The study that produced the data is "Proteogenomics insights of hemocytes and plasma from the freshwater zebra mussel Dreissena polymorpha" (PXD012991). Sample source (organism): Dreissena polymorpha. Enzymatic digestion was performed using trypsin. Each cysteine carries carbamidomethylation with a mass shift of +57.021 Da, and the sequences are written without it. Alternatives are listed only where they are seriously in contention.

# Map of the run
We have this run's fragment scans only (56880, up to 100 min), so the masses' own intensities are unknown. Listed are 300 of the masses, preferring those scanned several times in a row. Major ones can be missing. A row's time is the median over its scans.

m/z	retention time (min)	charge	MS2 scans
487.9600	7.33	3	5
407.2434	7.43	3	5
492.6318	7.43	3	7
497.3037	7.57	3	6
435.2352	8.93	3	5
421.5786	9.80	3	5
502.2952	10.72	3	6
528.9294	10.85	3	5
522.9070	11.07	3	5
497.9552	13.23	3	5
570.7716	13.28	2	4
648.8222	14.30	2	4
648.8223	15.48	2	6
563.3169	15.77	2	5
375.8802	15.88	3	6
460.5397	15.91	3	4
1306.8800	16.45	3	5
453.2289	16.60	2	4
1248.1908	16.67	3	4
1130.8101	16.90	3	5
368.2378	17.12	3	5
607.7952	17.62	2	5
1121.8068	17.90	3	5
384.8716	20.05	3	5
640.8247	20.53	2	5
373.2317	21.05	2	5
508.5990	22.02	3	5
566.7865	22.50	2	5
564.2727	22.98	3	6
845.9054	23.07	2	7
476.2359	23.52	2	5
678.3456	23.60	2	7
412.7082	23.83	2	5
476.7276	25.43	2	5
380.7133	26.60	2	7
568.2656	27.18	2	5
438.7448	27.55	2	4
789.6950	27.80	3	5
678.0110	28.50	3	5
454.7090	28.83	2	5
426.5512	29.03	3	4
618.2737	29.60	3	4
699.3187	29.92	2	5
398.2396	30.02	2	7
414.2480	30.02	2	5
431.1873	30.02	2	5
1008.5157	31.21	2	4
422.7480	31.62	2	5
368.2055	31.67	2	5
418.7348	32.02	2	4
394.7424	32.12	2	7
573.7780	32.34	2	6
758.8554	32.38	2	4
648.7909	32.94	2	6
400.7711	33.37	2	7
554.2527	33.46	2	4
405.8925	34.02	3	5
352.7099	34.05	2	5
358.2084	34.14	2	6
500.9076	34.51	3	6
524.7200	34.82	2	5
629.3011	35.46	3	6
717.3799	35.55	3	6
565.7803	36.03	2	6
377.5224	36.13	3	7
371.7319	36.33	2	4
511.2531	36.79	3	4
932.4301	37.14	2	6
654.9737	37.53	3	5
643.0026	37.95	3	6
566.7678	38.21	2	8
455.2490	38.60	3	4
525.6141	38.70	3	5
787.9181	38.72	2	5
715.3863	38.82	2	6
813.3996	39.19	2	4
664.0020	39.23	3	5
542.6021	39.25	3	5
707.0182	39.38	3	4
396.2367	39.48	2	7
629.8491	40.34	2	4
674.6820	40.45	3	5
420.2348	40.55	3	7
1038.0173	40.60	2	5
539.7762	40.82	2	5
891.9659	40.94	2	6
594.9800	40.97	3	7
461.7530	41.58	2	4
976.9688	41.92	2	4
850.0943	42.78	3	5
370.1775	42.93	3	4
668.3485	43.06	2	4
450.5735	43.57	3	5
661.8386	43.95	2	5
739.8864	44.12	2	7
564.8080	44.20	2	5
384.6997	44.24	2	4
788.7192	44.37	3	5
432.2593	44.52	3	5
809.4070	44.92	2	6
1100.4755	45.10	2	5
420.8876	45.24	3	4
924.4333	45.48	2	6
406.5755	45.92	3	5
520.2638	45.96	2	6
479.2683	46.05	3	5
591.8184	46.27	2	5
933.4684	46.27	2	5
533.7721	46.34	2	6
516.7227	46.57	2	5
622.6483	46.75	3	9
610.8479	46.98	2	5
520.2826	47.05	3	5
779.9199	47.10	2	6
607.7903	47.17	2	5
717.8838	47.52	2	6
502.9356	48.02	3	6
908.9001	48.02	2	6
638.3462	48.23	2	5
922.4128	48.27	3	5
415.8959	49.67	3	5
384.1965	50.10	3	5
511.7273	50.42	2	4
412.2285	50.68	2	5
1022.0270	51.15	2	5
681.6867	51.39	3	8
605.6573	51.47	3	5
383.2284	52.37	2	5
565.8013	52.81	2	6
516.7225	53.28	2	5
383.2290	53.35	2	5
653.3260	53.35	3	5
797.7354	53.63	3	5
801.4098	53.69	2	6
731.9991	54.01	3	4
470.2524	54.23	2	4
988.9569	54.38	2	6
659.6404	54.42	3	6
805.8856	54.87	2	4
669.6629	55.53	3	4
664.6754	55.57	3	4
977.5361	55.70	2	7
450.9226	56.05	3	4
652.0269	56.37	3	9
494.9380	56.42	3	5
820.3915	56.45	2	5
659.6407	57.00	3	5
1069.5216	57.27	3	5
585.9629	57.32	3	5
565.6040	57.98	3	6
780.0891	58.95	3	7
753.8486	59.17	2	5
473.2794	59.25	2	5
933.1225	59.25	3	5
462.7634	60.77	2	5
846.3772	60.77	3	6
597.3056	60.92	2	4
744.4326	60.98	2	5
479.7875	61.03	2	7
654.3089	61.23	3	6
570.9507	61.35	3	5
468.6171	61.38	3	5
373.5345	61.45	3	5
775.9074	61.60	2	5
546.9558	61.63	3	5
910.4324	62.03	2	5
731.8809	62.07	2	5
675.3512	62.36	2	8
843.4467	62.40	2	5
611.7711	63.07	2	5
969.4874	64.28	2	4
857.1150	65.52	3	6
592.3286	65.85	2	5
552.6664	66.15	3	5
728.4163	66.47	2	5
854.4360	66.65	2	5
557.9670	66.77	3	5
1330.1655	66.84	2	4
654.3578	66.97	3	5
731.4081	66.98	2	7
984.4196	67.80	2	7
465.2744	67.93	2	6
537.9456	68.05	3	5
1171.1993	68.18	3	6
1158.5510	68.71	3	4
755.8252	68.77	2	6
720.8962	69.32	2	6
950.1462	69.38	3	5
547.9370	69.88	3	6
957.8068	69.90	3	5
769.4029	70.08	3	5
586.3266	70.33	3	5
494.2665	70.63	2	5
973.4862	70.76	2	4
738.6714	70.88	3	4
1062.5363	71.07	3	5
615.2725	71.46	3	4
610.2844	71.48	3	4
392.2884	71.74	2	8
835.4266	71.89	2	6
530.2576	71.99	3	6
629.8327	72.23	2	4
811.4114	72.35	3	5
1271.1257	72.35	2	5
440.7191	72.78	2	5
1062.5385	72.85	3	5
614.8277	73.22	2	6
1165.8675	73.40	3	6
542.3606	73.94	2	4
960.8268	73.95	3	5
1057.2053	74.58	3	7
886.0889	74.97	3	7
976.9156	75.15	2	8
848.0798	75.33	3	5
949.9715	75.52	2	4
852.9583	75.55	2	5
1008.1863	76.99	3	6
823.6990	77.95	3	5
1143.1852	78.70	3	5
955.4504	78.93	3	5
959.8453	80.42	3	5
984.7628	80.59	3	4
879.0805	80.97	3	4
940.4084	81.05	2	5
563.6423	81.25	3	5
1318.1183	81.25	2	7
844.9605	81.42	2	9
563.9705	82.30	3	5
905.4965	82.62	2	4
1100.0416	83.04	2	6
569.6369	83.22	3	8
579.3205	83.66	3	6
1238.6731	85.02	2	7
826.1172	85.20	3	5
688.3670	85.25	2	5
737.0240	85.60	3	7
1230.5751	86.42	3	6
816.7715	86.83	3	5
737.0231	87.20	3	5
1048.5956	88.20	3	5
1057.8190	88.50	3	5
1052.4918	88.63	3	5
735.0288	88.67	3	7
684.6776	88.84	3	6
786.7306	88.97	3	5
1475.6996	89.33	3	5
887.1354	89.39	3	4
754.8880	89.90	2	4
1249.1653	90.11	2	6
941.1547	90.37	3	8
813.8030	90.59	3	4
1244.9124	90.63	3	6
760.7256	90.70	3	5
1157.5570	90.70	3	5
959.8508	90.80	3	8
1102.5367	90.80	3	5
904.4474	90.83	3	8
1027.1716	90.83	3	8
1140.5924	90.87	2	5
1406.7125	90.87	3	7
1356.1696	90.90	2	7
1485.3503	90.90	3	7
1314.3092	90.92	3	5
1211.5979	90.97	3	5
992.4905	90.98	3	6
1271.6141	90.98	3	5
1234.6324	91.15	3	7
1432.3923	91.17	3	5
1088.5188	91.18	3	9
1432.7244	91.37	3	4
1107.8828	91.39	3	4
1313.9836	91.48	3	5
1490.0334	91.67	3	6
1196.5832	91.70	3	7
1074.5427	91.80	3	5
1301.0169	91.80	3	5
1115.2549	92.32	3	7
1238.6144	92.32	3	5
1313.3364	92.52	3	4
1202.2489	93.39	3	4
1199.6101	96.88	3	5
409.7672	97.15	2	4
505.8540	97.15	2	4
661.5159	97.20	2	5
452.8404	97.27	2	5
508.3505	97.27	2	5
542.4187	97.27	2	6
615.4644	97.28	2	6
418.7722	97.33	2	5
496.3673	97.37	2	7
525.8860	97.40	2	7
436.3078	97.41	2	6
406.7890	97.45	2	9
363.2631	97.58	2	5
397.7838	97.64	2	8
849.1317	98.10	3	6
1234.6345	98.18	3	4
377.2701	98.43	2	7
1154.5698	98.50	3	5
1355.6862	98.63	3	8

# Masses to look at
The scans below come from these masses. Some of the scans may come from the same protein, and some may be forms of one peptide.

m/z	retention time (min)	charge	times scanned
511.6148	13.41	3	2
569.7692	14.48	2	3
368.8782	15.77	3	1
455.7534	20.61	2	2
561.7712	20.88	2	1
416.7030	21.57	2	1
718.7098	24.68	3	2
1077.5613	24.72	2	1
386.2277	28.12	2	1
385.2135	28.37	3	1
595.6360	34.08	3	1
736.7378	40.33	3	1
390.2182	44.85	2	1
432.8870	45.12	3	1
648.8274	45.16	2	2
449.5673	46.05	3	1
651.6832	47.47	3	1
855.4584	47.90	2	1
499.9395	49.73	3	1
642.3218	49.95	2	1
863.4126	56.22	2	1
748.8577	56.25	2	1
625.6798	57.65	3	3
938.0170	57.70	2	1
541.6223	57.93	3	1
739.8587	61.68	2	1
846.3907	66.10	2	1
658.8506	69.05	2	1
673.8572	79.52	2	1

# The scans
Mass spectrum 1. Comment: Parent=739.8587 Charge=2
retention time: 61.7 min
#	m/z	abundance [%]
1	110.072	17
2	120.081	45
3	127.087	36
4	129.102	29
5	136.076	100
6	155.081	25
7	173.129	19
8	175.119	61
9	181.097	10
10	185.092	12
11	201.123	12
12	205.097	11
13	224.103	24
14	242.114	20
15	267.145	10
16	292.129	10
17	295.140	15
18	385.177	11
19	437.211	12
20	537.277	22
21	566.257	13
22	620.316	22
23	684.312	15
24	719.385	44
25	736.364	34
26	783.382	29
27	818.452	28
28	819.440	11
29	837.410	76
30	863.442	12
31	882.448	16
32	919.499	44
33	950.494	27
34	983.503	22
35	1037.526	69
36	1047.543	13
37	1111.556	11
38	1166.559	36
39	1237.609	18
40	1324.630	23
Match: FGYQTVVM(+15.99)GASFR
Assignment confidence: 99%
Source protein: Transaldolase (DPMN_053772, A0A9D4HP54)
Fragment assignments:
  120.081 imm F
  136.076 imm Y
  175.119 y_1
  205.097 b_2
  537.277 y_5
  620.316 y_6-CH4SO
  684.312 y_6
  719.385 y_7-CH4SO
  783.382 y_7
  818.452 y_8-CH4SO
  882.448 y_8
  919.499 y_9-CH4SO
  983.503 y_9
  1111.556 y_10

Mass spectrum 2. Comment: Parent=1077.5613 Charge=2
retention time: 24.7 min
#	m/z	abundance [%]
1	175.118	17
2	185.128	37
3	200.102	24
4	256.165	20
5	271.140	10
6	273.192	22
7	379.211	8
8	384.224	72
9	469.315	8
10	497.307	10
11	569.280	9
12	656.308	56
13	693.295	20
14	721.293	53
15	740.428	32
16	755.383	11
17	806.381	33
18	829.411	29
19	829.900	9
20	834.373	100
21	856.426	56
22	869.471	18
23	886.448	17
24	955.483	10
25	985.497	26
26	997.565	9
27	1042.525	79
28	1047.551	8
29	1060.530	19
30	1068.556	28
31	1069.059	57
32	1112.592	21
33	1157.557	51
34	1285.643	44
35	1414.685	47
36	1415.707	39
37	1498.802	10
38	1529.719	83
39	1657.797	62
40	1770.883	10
Match: LAAQIKDEKDSVTVSHQER
Assignment confidence: 99%
Source protein: Delta(14)-sterol reductase (DPMN_089177, A0A9D4QYK9)
Fragment assignments:
  175.118 y_1
  185.128 b_2
  200.102 AQ internal
  256.165 b_3
  271.140 AAQ internal
  384.224 b_4
  469.315 a_5
  497.307 b_5
  569.280 y_4
  656.308 y_5
  740.428 b_7
  755.383 y_6
  829.411 y_14 2+
  856.426 y_7
  869.471 b_8
  955.483 y_8
  985.497 y_17 2+
  997.565 b_9
  1042.525 y_9
  1068.556 precursor-H2O 2+
  1069.059 precursor-NH3 2+
  1112.592 b_10
  1157.557 y_10
  1285.643 y_11
  1414.685 y_12
  1498.802 b_14
  1529.719 y_13
  1657.797 y_14
  1770.883 y_15

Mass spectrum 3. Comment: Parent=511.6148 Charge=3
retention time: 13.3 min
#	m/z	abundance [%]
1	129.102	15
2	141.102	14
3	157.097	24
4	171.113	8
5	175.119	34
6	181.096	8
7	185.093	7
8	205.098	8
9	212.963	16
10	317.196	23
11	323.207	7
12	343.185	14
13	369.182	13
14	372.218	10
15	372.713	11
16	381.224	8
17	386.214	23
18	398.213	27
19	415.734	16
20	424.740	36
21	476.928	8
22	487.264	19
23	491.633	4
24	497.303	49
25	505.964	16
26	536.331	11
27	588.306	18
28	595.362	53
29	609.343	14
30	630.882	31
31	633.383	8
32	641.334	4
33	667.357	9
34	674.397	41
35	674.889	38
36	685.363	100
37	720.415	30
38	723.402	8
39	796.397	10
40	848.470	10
Match: SPGRPPKQPTTPNR
Assignment confidence: 99%
Source protein: Delta(14)-sterol reductase (DPMN_089177, A0A9D4QYK9)
Fragment assignments:
  157.097 a_2
  175.119 y_1
  185.093 b_2
  323.207 PPK internal
  343.185 y_6 2+
  369.182 y_3-NH3
  386.214 y_3
  398.213 b_4
  415.734 b_8-H2O 2+
  424.740 b_8 2+
  487.264 y_4
  588.306 y_5
  633.383 PGRPPK internal
  667.357 y_6-H2O
  685.363 y_6
  720.415 b_7
  723.402 y_13 2+
  796.397 y_7-NH3
  848.470 b_8

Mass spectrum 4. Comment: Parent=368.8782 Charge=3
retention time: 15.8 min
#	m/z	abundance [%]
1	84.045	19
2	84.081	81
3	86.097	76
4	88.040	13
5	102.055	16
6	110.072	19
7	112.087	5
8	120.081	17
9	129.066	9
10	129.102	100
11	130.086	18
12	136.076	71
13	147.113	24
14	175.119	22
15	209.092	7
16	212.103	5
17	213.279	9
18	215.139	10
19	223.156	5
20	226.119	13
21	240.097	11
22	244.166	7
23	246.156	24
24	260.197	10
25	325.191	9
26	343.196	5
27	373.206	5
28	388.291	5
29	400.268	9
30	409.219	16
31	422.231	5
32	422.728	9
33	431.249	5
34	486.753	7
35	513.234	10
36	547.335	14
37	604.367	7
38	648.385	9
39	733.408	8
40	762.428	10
Match: DKVNTFRPK
Assignment confidence: 99%
Source protein: MOB kinase activator 3B (DPMN_001549, A0A9D4MJI6)
Fragment assignments:
  84.081 imm K-NH3
  88.040 a_1
  112.087 imm R-NH3
  120.081 imm F
  129.102 y_1-H2O
  130.086 y_1-NH3
  147.113 y_1
  226.119 b_2-H2O
  244.166 y_2
  325.191 b_3-H2O
  343.196 b_3
  373.206 y_6-NH3 2+
  400.268 y_3
  422.231 b_7-H2O 2+
  431.249 y_7 2+
  547.335 y_4
  648.385 y_5
  762.428 y_6

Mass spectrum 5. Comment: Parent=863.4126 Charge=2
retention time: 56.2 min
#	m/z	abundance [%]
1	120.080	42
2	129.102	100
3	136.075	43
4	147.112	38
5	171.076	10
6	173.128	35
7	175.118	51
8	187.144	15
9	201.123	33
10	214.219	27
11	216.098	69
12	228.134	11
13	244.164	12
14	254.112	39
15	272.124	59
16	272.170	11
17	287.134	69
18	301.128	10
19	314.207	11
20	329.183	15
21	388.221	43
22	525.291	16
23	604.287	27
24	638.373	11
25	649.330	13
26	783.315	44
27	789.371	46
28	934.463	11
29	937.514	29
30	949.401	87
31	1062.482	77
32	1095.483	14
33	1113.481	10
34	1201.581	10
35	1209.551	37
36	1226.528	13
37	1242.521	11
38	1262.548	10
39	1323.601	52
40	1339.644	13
Match: SQAVLMTESEWNTTK isolated at M+1
Assignment confidence: 99%
Source protein: Choline/carnitine acyltransferase domain-containing protein (DPMN_118172, A0A9D4JQV2)
Fragment assignments:
  129.102 y_1-H2O
  147.112 y_1
  216.098 b_2
  287.134 b_3
  649.330 y_5
  1095.483 y_9
  1226.528 y_10
  1262.548 b_11

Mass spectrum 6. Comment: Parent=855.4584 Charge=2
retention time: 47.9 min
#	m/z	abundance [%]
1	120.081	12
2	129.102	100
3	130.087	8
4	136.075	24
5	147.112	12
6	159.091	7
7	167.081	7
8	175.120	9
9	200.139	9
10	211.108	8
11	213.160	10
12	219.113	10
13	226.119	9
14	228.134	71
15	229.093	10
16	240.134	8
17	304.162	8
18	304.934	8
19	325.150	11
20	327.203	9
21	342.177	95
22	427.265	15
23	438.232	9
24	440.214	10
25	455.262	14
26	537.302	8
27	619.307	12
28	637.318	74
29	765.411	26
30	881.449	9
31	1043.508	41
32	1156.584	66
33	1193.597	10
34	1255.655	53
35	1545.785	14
Match: LNNLVLYDKPTYEK
Assignment confidence: 99%
Source protein: 40S ribosomal protein S25 (DPMN_079627, A0A9D3YTG2)
Fragment assignments:
  129.102 y_1-H2O
  130.087 y_1-NH3
  136.075 imm Y
  147.112 y_1
  200.139 a_2
  211.108 b_2-NH3
  213.160 LV internal
  228.134 b_2
  229.093 NN internal
  325.150 b_3-NH3
  327.203 NLV internal
  342.177 b_3
  427.265 a_4
  438.232 b_4-NH3
  455.262 b_4
  537.302 b_9 2+
  619.307 y_5-H2O
  637.318 y_5
  765.411 y_6
  1043.508 y_8
  1156.584 y_9
  1255.655 y_10
  1545.785 b_13-H2O

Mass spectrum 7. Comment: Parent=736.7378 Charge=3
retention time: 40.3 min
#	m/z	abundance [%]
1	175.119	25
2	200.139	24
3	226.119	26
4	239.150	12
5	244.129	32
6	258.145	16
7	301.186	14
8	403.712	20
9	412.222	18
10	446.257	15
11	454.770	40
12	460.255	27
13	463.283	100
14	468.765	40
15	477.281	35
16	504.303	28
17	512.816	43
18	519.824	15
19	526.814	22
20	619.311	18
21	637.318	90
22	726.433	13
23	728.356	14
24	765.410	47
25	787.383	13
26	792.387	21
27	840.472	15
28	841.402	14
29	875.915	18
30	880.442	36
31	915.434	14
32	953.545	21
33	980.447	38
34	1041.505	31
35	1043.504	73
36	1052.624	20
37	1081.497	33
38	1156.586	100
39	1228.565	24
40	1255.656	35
Against scan 6, this peptide measures about 498.29 Da heavier. The peaks in common include that scan's y_5, y_6, y_8, y_9 and y_10. Moved by the same mass: that scan's b_2 to 726.433 (b_6 here), b_3 to 840.472 (b_7 here), b_4 to 953.545 (b_8 here).
Match: VRDKLNNLVLYDKPTYEK
Assignment confidence: 90%
Source protein: 40S ribosomal protein S25 (DPMN_079627, A0A9D3YTG2)
Fragment assignments:
  239.150 b_2-NH3
  244.129 DK internal
  258.145 y_2-H2O
  412.222 b_7-NH3 2+
  468.765 b_8-NH3 2+
  477.281 b_8 2+
  526.814 b_9 2+
  619.311 y_5-H2O
  637.318 y_5
  726.433 b_6
  765.410 y_6
  840.472 b_7
  880.442 y_7
  953.545 b_8
  1043.504 y_8
  1052.624 b_9
  1156.586 y_9
  1255.656 y_10

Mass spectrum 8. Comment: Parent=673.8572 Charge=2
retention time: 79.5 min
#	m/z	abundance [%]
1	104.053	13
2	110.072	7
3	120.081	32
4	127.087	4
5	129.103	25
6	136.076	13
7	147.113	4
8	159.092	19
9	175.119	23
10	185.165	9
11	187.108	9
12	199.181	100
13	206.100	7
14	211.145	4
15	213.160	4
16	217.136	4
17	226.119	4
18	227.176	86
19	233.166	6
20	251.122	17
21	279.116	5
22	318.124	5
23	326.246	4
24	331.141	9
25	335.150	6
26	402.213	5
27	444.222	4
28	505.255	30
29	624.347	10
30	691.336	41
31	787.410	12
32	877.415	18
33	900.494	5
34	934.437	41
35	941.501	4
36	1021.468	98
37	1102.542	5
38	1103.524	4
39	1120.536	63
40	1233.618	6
Match: LLVSGWWGLCR
Assignment confidence: 99%
Source protein: Delta(14)-sterol reductase (DPMN_089177, A0A9D4QYK9)
Fragment assignments:
  159.092 imm W
  175.119 y_1
  185.165 LV-CO internal
  187.108 VS internal
  199.181 a_2
  213.160 LV internal
  227.176 b_2
  318.124 y_2-NH3
  326.246 b_3
  331.141 SGW internal
  335.150 y_2
  505.255 y_4
  691.336 y_5
  877.415 y_6
  934.437 y_7
  1021.468 y_8
  1120.536 y_9
  1233.618 y_10

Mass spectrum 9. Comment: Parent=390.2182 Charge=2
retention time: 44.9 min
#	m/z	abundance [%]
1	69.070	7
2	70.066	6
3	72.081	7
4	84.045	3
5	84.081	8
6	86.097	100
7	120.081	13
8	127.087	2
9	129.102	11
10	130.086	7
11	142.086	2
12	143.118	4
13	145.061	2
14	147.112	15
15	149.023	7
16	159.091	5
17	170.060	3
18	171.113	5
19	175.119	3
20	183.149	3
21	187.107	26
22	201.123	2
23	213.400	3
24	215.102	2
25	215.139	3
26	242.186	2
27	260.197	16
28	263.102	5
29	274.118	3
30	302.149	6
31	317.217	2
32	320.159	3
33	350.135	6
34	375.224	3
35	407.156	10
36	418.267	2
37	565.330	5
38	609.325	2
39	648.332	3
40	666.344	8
Match: IGSFDIK
Assignment confidence: 99%
Source protein: Delta(14)-sterol reductase (DPMN_089177, A0A9D4QYK9)
Fragment assignments:
  84.081 imm K-NH3
  86.097 imm L/I
  120.081 imm F
  129.102 y_1-H2O
  130.086 y_1-NH3
  143.118 a_2
  145.061 GS internal
  147.112 y_1
  171.113 b_2
  242.186 y_2-H2O
  260.197 y_2
  263.102 FD internal
  350.135 SFD internal
  375.224 y_3
  407.156 GSFD internal
  609.325 y_5
  648.332 y_6-H2O
  666.344 y_6

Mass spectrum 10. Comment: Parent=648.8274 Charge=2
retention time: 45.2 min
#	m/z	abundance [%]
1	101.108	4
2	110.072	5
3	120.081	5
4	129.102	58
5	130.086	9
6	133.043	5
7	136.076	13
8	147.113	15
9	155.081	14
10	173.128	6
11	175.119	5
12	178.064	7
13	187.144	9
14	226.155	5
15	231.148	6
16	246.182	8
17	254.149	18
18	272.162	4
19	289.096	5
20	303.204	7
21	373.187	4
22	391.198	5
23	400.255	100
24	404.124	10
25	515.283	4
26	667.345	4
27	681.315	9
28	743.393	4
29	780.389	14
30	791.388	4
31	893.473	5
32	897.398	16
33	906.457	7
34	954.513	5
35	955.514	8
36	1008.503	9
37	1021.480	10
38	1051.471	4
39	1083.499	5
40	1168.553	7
Match: KFDYLDDPGVK
Assignment confidence: 99%
Source protein: Transaldolase (DPMN_053772, A0A9D4HP54)
Fragment assignments:
  101.108 a_1
  120.081 imm F
  129.102 y_1-H2O
  130.086 y_1-NH3
  136.076 imm Y
  147.113 y_1
  155.081 PG internal
  246.182 y_2
  254.149 PGV internal
  303.204 y_3
  373.187 b_3-H2O
  391.198 b_3
  400.255 y_4
  515.283 y_5
  667.345 b_5
  743.393 y_7
  897.398 b_7
  906.457 y_8
  1021.480 y_9
  1051.471 b_9
  1168.553 y_10

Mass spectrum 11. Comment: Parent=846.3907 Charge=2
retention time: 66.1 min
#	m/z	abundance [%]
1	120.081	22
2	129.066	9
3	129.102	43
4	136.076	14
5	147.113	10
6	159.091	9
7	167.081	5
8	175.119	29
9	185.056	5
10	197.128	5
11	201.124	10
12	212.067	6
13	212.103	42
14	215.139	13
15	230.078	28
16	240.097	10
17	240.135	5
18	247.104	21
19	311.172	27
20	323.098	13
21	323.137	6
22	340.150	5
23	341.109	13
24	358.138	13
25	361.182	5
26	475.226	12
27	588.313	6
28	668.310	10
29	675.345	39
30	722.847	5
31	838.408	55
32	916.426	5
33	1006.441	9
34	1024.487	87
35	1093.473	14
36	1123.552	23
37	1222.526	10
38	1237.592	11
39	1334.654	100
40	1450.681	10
Match: DNQPNVWYSLNGER
Assignment confidence: 99%
Source protein: Eukaryotic translation initiation factor 3 subunit I (DPMN_105001, A0A9D4HBJ0)
Fragment assignments:
  136.076 imm Y
  159.091 imm W
  175.119 y_1
  201.124 SL internal
  212.067 b_2-H2O
  212.103 PN internal
  230.078 b_2
  311.172 PNV internal
  341.109 b_3-NH3
  358.138 b_3
  361.182 y_3
  475.226 y_4
  588.313 y_5
  668.310 b_6
  675.345 y_6
  722.847 y_12-H2O 2+
  838.408 y_7
  1024.487 y_8
  1123.552 y_9
  1237.592 y_10
  1334.654 y_11

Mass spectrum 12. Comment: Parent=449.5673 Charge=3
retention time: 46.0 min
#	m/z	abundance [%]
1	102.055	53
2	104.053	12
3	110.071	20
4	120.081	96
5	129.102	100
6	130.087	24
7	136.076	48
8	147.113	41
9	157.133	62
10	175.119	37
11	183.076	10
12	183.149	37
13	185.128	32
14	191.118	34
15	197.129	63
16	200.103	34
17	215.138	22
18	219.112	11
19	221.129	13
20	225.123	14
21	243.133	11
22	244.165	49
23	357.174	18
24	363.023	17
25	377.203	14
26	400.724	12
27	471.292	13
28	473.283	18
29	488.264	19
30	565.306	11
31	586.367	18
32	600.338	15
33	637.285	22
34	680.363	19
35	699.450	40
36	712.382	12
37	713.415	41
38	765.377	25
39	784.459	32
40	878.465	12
Match: ELEPLKEMTEK
Assignment confidence: 99%
Source protein: MOB kinase activator 3B (DPMN_001549, A0A9D4MJI6)
Fragment assignments:
  102.055 a_1
  104.053 imm M
  129.102 y_1-H2O
  130.087 y_1-NH3
  147.113 y_1
  215.138 a_2
  225.123 b_2-H2O
  243.133 b_2
  377.203 y_3
  488.264 y_8 2+
  637.285 y_5
  765.377 y_6
  878.465 y_7

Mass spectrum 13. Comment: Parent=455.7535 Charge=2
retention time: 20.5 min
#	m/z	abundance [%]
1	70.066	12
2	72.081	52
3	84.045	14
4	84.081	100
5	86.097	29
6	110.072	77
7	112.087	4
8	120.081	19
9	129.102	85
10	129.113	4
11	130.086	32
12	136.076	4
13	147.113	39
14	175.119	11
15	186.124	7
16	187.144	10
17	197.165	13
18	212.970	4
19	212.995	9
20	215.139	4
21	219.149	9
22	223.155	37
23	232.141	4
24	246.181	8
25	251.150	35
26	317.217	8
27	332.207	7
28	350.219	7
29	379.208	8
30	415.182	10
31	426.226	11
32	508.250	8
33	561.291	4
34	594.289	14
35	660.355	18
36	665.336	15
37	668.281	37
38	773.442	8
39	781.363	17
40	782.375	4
Match: HLVEDAVK
Assignment confidence: 99%
Source protein: Transaldolase (DPMN_053772, A0A9D4HP54)
Fragment assignments:
  72.081 imm V
  84.045 imm E-H2O
  84.081 imm K-NH3
  86.097 imm L/I
  110.072 imm H
  129.102 y_1-H2O
  130.086 y_1-NH3
  147.113 y_1
  223.155 a_2
  246.181 y_2
  251.150 b_2
  317.217 y_3
  332.207 b_3-H2O
  350.219 b_3
  415.182 VEDA internal
  561.291 y_5
  594.289 b_5
  660.355 y_6
  773.442 y_7

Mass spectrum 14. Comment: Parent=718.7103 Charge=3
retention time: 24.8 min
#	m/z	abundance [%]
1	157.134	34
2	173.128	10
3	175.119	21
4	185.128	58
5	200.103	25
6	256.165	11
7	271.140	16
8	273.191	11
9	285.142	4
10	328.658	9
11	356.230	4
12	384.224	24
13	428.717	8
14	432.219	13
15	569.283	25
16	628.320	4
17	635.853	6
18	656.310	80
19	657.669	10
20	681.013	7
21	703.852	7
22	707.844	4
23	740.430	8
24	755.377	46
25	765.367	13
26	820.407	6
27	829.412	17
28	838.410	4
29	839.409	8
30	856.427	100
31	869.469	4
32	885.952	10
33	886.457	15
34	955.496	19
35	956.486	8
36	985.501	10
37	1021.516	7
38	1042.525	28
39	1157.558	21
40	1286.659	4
The same neutral mass as scan 2, at another charge and at about the same time. Recurring here: scan 2's y_5, y_6, y_7, y_8, y_9, y_10, y_14 2+ and y_17 2+.
Match: LAAQIKDEKDSVTVSHQER
Assignment confidence: 99%
Source protein: Delta(14)-sterol reductase (DPMN_089177, A0A9D4QYK9)
Fragment assignments:
  157.134 a_2
  175.119 y_1
  185.128 b_2
  200.103 AQ internal
  256.165 b_3
  271.140 AAQ internal
  285.142 y_4 2+
  328.658 y_5 2+
  356.230 a_4
  384.224 b_4
  428.717 y_7 2+
  432.219 y_3
  569.283 y_4
  656.310 y_5
  681.013 y_18 3+
  707.844 y_12 2+
  740.430 b_7
  755.377 y_6
  765.367 y_13 2+
  820.407 y_14-H2O 2+
  829.412 y_14 2+
  838.410 y_7-H2O
  839.409 y_7-NH3
  856.427 y_7
  869.469 b_8
  885.952 y_15 2+
  886.457 y_15 2+ M+1
  955.496 y_8
  985.501 y_17 2+
  1042.525 y_9
  1157.558 y_10

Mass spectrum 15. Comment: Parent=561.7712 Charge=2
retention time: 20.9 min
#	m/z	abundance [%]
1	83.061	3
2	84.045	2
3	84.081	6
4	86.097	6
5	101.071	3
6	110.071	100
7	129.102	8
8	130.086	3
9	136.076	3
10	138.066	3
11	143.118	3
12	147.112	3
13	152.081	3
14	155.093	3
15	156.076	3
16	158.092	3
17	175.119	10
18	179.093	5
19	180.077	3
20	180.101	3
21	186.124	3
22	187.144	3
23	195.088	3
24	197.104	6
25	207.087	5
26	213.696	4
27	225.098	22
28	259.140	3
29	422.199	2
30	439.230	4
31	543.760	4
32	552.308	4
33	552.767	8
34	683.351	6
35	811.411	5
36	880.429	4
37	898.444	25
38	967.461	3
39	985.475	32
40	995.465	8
Match: HSSQMIYTR
Assignment confidence: 99%
Source protein: 40S ribosomal protein S25 (DPMN_079627, A0A9D3YTG2)
Fragment assignments:
  84.045 imm Q-NH3
  86.097 imm L/I
  101.071 imm Q
  110.071 imm H
  136.076 imm Y
  158.092 y_1-NH3
  175.119 y_1
  197.104 a_2
  207.087 b_2-H2O
  225.098 b_2
  259.140 y_2-NH3
  422.199 y_3-NH3
  439.230 y_3
  552.308 y_4
  552.767 precursor-H2O 2+
  683.351 y_5
  811.411 y_6
  880.429 y_7-H2O
  898.444 y_7
  967.461 y_8-H2O
  985.475 y_8

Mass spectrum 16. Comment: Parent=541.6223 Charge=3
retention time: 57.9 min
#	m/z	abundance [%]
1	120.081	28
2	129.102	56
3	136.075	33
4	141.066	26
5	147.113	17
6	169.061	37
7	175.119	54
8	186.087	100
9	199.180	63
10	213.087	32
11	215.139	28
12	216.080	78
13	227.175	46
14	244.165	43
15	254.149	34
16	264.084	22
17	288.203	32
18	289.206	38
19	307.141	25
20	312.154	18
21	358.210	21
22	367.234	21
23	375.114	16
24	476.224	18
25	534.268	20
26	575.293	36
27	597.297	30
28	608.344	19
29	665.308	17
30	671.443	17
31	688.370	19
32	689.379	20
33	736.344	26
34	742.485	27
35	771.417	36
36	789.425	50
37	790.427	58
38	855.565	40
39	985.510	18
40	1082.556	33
Match: ANLLEPDVYHLNPK
Assignment confidence: 99%
Source protein: Choline/carnitine acyltransferase domain-containing protein (DPMN_118172, A0A9D4JQV2)
Fragment assignments:
  129.102 y_1-H2O
  136.075 imm Y
  147.113 y_1
  169.061 b_2-NH3
  186.087 b_2
  244.165 y_2
  312.154 PDV internal
  358.210 y_3
  597.297 y_10-H2O 2+
  608.344 y_5
  736.344 b_7-NH3
  771.417 y_6
  985.510 y_8
  1082.556 y_9

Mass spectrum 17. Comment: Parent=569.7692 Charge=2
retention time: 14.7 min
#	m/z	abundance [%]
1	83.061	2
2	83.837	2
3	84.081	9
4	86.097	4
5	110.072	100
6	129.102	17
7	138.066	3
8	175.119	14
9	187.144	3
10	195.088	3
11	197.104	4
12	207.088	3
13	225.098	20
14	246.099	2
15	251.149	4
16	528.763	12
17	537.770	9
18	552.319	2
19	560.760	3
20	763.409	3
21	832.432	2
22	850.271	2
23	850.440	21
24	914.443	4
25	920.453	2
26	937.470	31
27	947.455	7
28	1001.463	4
Relative to scan 15, the neutral mass is about 16.00 Da heavier. Shared peaks include that scan's b_2, y_1 and y_4. Shifted by that mass: scan 15's y_7 to 914.443, y_8 to 1001.463.
Match: HSSQM(+15.99)IYTR
Assignment confidence: 98%
Source protein: 40S ribosomal protein S25 (DPMN_079627, A0A9D3YTG2)
Fragment assignments:
  86.097 imm L/I
  110.072 imm H
  175.119 y_1
  197.104 a_2
  207.088 b_2-H2O
  225.098 b_2
  537.770 precursor-CH4SO 2+
  552.319 y_4
  560.760 precursor-H2O 2+
  763.409 y_6-CH4SO
  850.440 y_7-CH4SO
  914.443 y_7
  937.470 y_8-CH4SO
  1001.463 y_8

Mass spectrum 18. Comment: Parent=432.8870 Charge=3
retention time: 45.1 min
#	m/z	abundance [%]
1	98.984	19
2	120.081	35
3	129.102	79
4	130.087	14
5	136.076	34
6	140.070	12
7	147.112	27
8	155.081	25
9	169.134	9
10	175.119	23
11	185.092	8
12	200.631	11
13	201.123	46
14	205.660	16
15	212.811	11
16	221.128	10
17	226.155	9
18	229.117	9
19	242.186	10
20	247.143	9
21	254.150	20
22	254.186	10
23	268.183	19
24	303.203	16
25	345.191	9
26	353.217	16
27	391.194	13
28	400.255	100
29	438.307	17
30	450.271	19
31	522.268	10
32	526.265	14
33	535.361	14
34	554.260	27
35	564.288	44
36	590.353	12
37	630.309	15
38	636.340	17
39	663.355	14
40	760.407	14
Same neutral mass as scan 10, in a different charge state and at about the same time. Recurring here: scan 10's b_3, y_1, y_3 and y_4.
Match: KFDYLDDPGVK
Assignment confidence: 99%
Source protein: Transaldolase (DPMN_053772, A0A9D4HP54)
Fragment assignments:
  120.081 imm F
  129.102 y_1-H2O
  130.087 y_1-NH3
  136.076 imm Y
  147.112 y_1
  200.631 y_4 2+
  254.150 PGV internal
  303.203 y_3
  391.194 b_3
  400.255 y_4
  526.265 a_4
  554.260 b_4
  630.309 y_6
Apparently also in the isolation window: LKVPPPVNQFR, 3+, precursor 432.26. Ions: y_1 175.119, b_2 242.186, b_4 438.307, b_5 535.361, y_4 564.288, y_5 663.355, y_6 760.407

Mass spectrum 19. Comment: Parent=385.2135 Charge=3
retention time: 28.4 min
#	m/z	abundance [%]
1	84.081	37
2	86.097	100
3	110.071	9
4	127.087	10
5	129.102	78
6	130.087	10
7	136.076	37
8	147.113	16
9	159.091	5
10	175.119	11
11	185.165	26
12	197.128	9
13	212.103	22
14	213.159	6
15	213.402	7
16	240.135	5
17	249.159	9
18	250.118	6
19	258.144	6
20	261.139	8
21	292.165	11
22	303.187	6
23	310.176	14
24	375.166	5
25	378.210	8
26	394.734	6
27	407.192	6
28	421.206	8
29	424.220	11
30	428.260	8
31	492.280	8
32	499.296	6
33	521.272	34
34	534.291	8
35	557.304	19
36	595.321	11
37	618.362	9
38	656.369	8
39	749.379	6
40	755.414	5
Match: LYKEVPNYK
Assignment confidence: 99%
Source protein: 40S ribosomal protein S25 (DPMN_079627, A0A9D3YTG2)
Fragment assignments:
  84.081 imm K-NH3
  86.097 imm L/I
  129.102 y_1-H2O
  130.087 y_1-NH3
  136.076 imm Y
  147.113 y_1
  197.128 VP internal
  212.103 PN internal
  240.135 KE-H2O internal
  249.159 a_2
  258.144 KE internal
  261.139 y_4 2+
  292.165 y_2-H2O
  310.176 y_2
  375.166 PNY internal
  407.192 y_3-NH3
  421.206 YKE internal
  424.220 y_3
  521.272 y_4
  534.291 b_4
  749.379 y_6

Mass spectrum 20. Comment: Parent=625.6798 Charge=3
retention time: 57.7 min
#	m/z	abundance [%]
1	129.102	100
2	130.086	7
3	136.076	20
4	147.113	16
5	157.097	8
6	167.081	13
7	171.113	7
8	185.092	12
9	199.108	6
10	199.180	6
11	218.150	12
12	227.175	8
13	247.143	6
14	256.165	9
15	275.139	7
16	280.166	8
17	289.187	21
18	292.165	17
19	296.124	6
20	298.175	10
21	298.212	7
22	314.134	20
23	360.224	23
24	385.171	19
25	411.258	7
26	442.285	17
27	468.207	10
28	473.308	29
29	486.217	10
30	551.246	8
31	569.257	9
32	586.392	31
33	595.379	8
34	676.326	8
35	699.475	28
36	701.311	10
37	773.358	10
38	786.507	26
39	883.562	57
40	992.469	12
Match: YKPTDATTNPSLILAAAK
Assignment confidence: 99%
Source protein: Transaldolase (DPMN_053772, A0A9D4HP54)
Fragment assignments:
  129.102 y_1-H2O
  130.086 y_1-NH3
  136.076 imm Y
  147.113 y_1
  157.097 PS-CO internal
  167.081 PS-H2O internal
  171.113 PT-CO internal
  185.092 PS internal
  199.108 PT internal
  199.180 LI-CO internal
  218.150 y_2
  227.175 LI internal
  256.165 LAA internal
  275.139 b_2-NH3
  280.166 PSL-H2O internal
  289.187 y_3
  292.165 b_2
  296.124 PTD-H2O internal
  298.175 PSL internal
  298.212 ILA internal
  314.134 PTD internal
  360.224 y_4
  385.171 PTDA internal
  411.258 PSLI internal
  442.285 y_9 2+
  473.308 y_5
  486.217 PTDAT internal
  586.392 y_6
  595.379 PSLILA internal
  676.326 b_6
  699.475 y_7
  786.507 y_8
  883.562 y_9
  992.469 b_9

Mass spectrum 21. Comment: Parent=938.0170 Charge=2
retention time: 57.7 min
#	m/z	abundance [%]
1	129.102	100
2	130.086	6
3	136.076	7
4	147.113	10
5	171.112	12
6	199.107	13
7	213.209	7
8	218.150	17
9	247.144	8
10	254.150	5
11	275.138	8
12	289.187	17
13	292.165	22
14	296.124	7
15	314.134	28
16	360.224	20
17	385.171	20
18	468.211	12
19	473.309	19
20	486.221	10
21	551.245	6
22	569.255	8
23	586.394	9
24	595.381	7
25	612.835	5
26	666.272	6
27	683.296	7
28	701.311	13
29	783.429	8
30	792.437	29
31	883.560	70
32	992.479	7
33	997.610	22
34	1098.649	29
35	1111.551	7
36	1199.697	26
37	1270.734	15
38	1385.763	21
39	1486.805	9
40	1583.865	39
The same neutral mass as scan 20, in a different charge state and at about the same time. Shared peaks include that scan's b_9, y_1, y_2, y_3, y_4, y_5, y_6 and y_9.
Match: YKPTDATTNPSLILAAAK
Assignment confidence: 99%
Source protein: Transaldolase (DPMN_053772, A0A9D4HP54)
Fragment assignments:
  129.102 y_1-H2O
  130.086 y_1-NH3
  136.076 imm Y
  147.113 y_1
  171.112 PT-CO internal
  199.107 PT internal
  218.150 y_2
  275.138 b_2-NH3
  289.187 y_3
  292.165 b_2
  296.124 PTD-H2O internal
  314.134 PTD internal
  360.224 y_4
  385.171 PTDA internal
  473.309 y_5
  486.221 PTDAT internal
  586.394 y_6
  595.381 PSLILA internal
  783.429 y_16-H2O 2+
  792.437 y_16 2+
  883.560 y_9
  992.479 b_9
  997.610 y_10
  1098.649 y_11
  1199.697 y_12
  1270.734 y_13
  1385.763 y_14
  1486.805 y_15
  1583.865 y_16

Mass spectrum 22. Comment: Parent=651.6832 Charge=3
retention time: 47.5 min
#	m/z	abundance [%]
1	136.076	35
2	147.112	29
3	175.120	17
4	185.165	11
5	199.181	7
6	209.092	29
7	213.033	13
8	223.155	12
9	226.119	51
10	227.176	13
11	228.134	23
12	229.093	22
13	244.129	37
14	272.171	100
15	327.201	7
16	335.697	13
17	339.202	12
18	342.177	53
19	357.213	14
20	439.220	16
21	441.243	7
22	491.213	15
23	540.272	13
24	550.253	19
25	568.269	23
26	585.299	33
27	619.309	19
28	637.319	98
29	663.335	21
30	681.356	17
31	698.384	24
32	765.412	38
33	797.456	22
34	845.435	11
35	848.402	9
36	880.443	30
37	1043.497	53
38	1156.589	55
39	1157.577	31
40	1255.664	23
Relative to scan 6, the neutral mass is about 243.13 Da heavier. Shared peaks include scan 6's y_1, y_5, y_6, y_8, y_9 and y_10. Shifted by that mass: scan 6's b_3 to 585.299 (b_5 here), b_4 to 698.384 (b_6 here).
Match: DKLNNLVLYDKPTYEK
Assignment confidence: 99%
Source protein: 40S ribosomal protein S25 (DPMN_079627, A0A9D3YTG2)
Fragment assignments:
  136.076 imm Y
  147.112 y_1
  226.119 b_2-H2O
  228.134 LN internal
  229.093 NN internal
  244.129 b_2
  327.201 NLV internal
  339.202 b_3-H2O
  342.177 LNN internal
  357.213 b_3
  439.220 y_3
  441.243 NNLV internal
  491.213 PTYE internal
  540.272 y_4
  568.269 b_5-NH3
  585.299 b_5
  619.309 y_5-H2O
  637.319 y_5
  681.356 b_6-NH3
  698.384 b_6
  765.412 y_6
  797.456 b_7
  880.443 y_7
  1043.497 y_8
  1156.589 y_9
  1255.664 y_10

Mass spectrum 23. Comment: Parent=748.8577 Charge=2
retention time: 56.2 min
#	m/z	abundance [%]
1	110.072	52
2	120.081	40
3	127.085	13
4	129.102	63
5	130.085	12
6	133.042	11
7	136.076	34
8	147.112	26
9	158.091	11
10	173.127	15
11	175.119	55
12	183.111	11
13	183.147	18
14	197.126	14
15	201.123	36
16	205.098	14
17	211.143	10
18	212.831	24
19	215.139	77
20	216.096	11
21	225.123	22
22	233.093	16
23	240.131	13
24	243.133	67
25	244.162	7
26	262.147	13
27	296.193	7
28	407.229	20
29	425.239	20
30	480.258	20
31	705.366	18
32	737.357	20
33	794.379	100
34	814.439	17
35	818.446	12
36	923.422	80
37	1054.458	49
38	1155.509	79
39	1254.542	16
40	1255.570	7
Match: ELVTMEGGAETGFR
Assignment confidence: 99%
Source protein: Actin-modulator (DPMN_005511, A0A9D4MQI3)
Fragment assignments:
  120.081 imm F
  158.091 y_1-NH3
  173.127 VT-CO internal
  175.119 y_1
  183.111 VT-H2O internal
  201.123 VT internal
  205.098 GF internal
  215.139 a_2
  225.123 b_2-H2O
  243.133 b_2
  425.239 b_4-H2O
  480.258 y_4
  737.357 y_7
  794.379 y_8
  923.422 y_9
  1054.458 y_10
  1155.509 y_11

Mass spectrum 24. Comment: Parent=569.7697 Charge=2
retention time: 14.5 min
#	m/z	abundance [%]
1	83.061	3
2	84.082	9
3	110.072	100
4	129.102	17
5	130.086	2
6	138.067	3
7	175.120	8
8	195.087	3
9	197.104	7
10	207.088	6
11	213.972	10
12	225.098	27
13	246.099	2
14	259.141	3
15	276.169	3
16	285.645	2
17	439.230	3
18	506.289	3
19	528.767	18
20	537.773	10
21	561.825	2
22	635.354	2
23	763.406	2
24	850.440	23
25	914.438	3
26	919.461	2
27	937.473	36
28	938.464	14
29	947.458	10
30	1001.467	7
Same precursor as scan 17 and at about the same time. The peaks in common include scan 17's b_2, y_1, y_7 and y_8.
Match: HSSQM(+15.99)IYTR
Assignment confidence: 99%
Source protein: 40S ribosomal protein S25 (DPMN_079627, A0A9D3YTG2)
Fragment assignments:
  110.072 imm H
  175.120 y_1
  197.104 a_2
  207.088 b_2-H2O
  225.098 b_2
  259.141 y_2-NH3
  276.169 y_2
  439.230 y_3
  537.773 precursor-CH4SO 2+
  635.354 y_5-CH4SO
  763.406 y_6-CH4SO
  850.440 y_7-CH4SO
  914.438 y_7
  937.473 y_8-CH4SO
  1001.467 y_8

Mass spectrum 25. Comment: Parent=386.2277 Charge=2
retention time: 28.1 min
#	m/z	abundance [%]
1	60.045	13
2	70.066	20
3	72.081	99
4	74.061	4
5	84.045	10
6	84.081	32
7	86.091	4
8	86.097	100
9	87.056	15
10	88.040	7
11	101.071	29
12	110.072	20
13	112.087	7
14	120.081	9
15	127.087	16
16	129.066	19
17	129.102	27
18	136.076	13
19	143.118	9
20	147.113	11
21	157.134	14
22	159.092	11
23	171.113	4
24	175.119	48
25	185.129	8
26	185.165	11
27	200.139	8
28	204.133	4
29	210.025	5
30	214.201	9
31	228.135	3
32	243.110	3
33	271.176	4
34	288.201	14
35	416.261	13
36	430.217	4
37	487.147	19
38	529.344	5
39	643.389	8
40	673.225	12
Match: GANLQIR
Assignment confidence: 80%
Source protein: Actin-modulator (DPMN_005511, A0A9D4MQI3), if the peptide is right
Fragment assignments:
  84.045 imm Q-NH3
  86.097 imm L/I
  87.056 imm N
  101.071 a_2
  112.087 imm R-NH3
  129.066 b_2
  175.119 y_1
  243.110 b_3
  271.176 y_2-NH3
  288.201 y_2
  416.261 y_3
  529.344 y_4
  643.389 y_5

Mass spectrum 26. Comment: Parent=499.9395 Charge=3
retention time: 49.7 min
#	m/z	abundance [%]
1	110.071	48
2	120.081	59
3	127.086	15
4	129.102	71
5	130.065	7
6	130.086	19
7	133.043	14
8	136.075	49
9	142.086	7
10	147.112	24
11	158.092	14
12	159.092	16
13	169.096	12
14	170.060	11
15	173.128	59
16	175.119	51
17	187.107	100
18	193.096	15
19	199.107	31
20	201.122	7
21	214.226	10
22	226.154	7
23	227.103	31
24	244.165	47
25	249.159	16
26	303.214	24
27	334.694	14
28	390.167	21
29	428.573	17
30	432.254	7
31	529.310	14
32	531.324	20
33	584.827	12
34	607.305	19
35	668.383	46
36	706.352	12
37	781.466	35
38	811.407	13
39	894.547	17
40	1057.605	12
Match: DVPEYLLHVEKR
Assignment confidence: 99%
Source protein: Cullin family profile domain-containing protein (DPMN_143886, A0A9D4GDW0)
Fragment assignments:
  110.071 imm H
  136.075 imm Y
  158.092 y_1-NH3
  175.119 y_1
  187.107 a_2
  199.107 PE-CO internal
  227.103 PE internal
  303.214 y_2
  334.694 y_5 2+
  390.167 PEY internal
  428.573 y_10 3+
  432.254 y_3
  529.310 y_8 2+
  531.324 y_4
  584.827 y_9-H2O 2+
  668.383 y_5
  781.466 y_6
  894.547 y_7
  1057.605 y_8

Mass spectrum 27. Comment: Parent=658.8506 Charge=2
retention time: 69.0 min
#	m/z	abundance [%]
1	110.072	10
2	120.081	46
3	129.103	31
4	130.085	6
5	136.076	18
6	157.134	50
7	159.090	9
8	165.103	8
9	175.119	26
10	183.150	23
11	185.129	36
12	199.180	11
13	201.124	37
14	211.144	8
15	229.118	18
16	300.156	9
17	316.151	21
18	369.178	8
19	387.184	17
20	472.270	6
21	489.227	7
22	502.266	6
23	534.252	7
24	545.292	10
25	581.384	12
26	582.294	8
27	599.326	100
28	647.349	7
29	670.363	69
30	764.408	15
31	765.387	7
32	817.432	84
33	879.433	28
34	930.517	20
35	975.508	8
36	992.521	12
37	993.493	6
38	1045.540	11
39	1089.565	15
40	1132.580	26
Match: ALSDLFAPGNGVR
Assignment confidence: 99%
Source protein: VWFA domain-containing protein (DPMN_105193, A0A9D4K1N8)
Fragment assignments:
  120.081 imm F
  157.134 a_2
  175.119 y_1
  185.129 b_2
  201.124 LS internal
  229.118 DL internal
  316.151 LSD internal
  369.178 b_4-H2O
  387.184 b_4
  582.294 y_6-NH3
  599.326 y_6
  670.363 y_7
  817.432 y_8
  930.517 y_9
  1045.540 y_10
  1132.580 y_11

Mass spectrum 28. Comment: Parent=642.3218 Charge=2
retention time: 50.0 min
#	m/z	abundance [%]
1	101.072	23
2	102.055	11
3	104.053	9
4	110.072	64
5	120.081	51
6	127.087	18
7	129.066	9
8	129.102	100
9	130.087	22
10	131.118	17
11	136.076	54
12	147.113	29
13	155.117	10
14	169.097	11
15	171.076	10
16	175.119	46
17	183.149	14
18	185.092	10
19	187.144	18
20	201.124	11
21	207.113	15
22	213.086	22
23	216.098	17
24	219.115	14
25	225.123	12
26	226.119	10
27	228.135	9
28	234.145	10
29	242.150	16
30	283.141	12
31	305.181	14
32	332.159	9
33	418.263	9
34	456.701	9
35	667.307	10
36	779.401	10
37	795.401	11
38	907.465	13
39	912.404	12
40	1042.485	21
Match: IQSMENYLASK
Assignment confidence: 99%
Source protein: VWFA domain-containing protein (DPMN_182345, A0A9D4I4I2)
Fragment assignments:
  101.072 imm Q
  102.055 imm E
  104.053 imm M
  129.102 y_1-H2O
  130.087 y_1-NH3
  136.076 imm Y
  147.113 y_1
  225.123 b_2-NH3
  234.145 y_2
  242.150 b_2
  305.181 y_3
  418.263 y_4
  1042.485 y_9

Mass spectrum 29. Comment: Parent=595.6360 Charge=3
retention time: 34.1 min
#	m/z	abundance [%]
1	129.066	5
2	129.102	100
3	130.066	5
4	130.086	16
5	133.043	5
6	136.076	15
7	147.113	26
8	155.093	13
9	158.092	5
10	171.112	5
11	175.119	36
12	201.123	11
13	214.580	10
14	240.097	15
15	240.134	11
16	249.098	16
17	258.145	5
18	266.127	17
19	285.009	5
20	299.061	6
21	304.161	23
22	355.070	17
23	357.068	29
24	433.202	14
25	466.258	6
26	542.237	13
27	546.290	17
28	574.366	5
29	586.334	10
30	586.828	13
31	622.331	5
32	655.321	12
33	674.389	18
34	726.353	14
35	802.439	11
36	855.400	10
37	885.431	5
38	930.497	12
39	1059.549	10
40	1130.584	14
Match: HQEFLAEQQKLEER
Assignment confidence: 99%
Source protein: histone deacetylase (DPMN_059590, A0A9D4C493)
Fragment assignments:
  158.092 y_1-NH3
  175.119 y_1
  249.098 b_2-NH3
  266.127 b_2
  304.161 y_2
  433.202 y_3
  542.237 b_4
  546.290 y_4
  622.331 y_10 2+
  655.321 b_5
  674.389 y_5
  726.353 b_6
  802.439 y_6
  855.400 b_7
  930.497 y_7
  1059.549 y_8
  1130.584 y_9

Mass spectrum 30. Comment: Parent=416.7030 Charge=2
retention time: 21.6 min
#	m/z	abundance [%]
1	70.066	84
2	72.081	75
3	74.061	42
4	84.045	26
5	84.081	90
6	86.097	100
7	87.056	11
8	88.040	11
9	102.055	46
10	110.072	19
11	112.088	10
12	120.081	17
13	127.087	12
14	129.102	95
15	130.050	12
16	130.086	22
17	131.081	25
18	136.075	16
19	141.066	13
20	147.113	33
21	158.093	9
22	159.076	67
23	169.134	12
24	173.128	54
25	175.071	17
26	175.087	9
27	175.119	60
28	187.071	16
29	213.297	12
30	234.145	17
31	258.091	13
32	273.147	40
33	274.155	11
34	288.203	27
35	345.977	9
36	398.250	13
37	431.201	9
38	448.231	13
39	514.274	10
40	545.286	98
Match: TGEPCIR
Assignment confidence: 99%
Source protein: Eukaryotic translation initiation factor 3 subunit I (DPMN_105001, A0A9D4HBJ0)
Fragment assignments:
  70.066 imm P
  74.061 a_1
  84.045 imm E-H2O
  86.097 imm L/I
  102.055 imm E
  112.088 imm R-NH3
  131.081 a_2
  141.066 b_2-H2O
  158.093 y_1-NH3
  159.076 b_2
  175.119 y_1
  187.071 GE internal
  258.091 PC internal
  273.147 y_4 2+
  288.203 y_2
  448.231 y_3
  545.286 y_4

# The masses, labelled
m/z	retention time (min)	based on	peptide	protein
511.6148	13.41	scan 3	SPGRPPKQPTTPNR	Delta(14)-sterol reductase (A0A9D4QYK9)
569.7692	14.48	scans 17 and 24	HSSQM(+15.99)IYTR	40S ribosomal protein S25 (A0A9D3YTG2)
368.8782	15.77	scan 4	DKVNTFRPK	MOB kinase activator 3B (A0A9D4MJI6)
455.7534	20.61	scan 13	HLVEDAVK	Transaldolase (A0A9D4HP54)
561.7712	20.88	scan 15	HSSQMIYTR	40S ribosomal protein S25 (A0A9D3YTG2)
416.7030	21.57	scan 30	TGEPCIR	Eukaryotic translation initiation factor 3 subunit I (A0A9D4HBJ0)
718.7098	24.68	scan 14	LAAQIKDEKDSVTVSHQER	Delta(14)-sterol reductase (A0A9D4QYK9)
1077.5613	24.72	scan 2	LAAQIKDEKDSVTVSHQER	Delta(14)-sterol reductase (A0A9D4QYK9)
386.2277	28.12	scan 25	GANLQIR (uncertain)	Actin-modulator (A0A9D4MQI3), if the peptide is right
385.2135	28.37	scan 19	LYKEVPNYK	40S ribosomal protein S25 (A0A9D3YTG2)
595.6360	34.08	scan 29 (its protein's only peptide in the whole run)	HQEFLAEQQKLEER	histone deacetylase (A0A9D4C493) (rests on one peptide)
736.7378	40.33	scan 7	VRDKLNNLVLYDKPTYEK	40S ribosomal protein S25 (A0A9D3YTG2)
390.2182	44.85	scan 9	IGSFDIK	Delta(14)-sterol reductase (A0A9D4QYK9)
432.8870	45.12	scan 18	KFDYLDDPGVK	Transaldolase (A0A9D4HP54)
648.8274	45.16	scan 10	KFDYLDDPGVK	Transaldolase (A0A9D4HP54)
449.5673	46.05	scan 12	ELEPLKEMTEK	MOB kinase activator 3B (A0A9D4MJI6)
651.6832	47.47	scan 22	DKLNNLVLYDKPTYEK	40S ribosomal protein S25 (A0A9D3YTG2)
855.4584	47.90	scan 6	LNNLVLYDKPTYEK	40S ribosomal protein S25 (A0A9D3YTG2)
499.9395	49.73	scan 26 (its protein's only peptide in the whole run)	DVPEYLLHVEKR	Cullin family profile domain-containing protein (A0A9D4GDW0) (rests on one peptide)
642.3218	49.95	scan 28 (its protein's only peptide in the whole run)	IQSMENYLASK	VWFA domain-containing protein (A0A9D4I4I2) (rests on one peptide)
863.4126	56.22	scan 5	SQAVLMTESEWNTTK isolated at M+1	Choline/carnitine acyltransferase domain-containing protein (A0A9D4JQV2)
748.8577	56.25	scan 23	ELVTMEGGAETGFR	Actin-modulator (A0A9D4MQI3)
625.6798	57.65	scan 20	YKPTDATTNPSLILAAAK	Transaldolase (A0A9D4HP54)
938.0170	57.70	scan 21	YKPTDATTNPSLILAAAK	Transaldolase (A0A9D4HP54)
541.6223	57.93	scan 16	ANLLEPDVYHLNPK	Choline/carnitine acyltransferase domain-containing protein (A0A9D4JQV2)
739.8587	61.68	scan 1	FGYQTVVM(+15.99)GASFR	Transaldolase (A0A9D4HP54)
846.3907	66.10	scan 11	DNQPNVWYSLNGER	Eukaryotic translation initiation factor 3 subunit I (A0A9D4HBJ0)
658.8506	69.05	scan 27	ALSDLFAPGNGVR	VWFA domain-containing protein (A0A9D4K1N8)
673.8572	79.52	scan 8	LLVSGWWGLCR	Delta(14)-sterol reductase (A0A9D4QYK9)

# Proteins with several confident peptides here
- Scans 1, 10, 13, 18, 20 and 21: 4 peptides of Transaldolase (DPMN_053772, A0A9D4HP54). These scans cover residues 36-53, 59-66, 204-214 and 226-238 of its 329 residues.
- Scans 2, 3, 8, 9 and 14: 4 peptides of Delta(14)-sterol reductase (DPMN_089177, A0A9D4QYK9). These scans cover residues 44-57, 77-95, 291-297 and 445-455 of its 526 residues.
- Scans 4 and 12: 2 peptides of MOB kinase activator 3B (DPMN_001549, A0A9D4MJI6). These scans cover residues 16-24 and 209-219 of its 222 residues.
- Scans 5 and 16: 2 peptides of Choline/carnitine acyltransferase domain-containing protein (DPMN_118172, A0A9D4JQV2). These scans cover residues 78-92 and 179-192 of its 683 residues.
- Scans 6, 7, 15, 17, 19, 22 and 24: 5 peptides of 40S ribosomal protein S25 (DPMN_079627, A0A9D3YTG2). These scans cover residues 39-65 and 102-110 of its 117 residues.
- Scans 11 and 30: 2 peptides of Eukaryotic translation initiation factor 3 subunit I (DPMN_105001, A0A9D4HBJ0). These scans cover residues 31-44 and 135-141 of its 325 residues.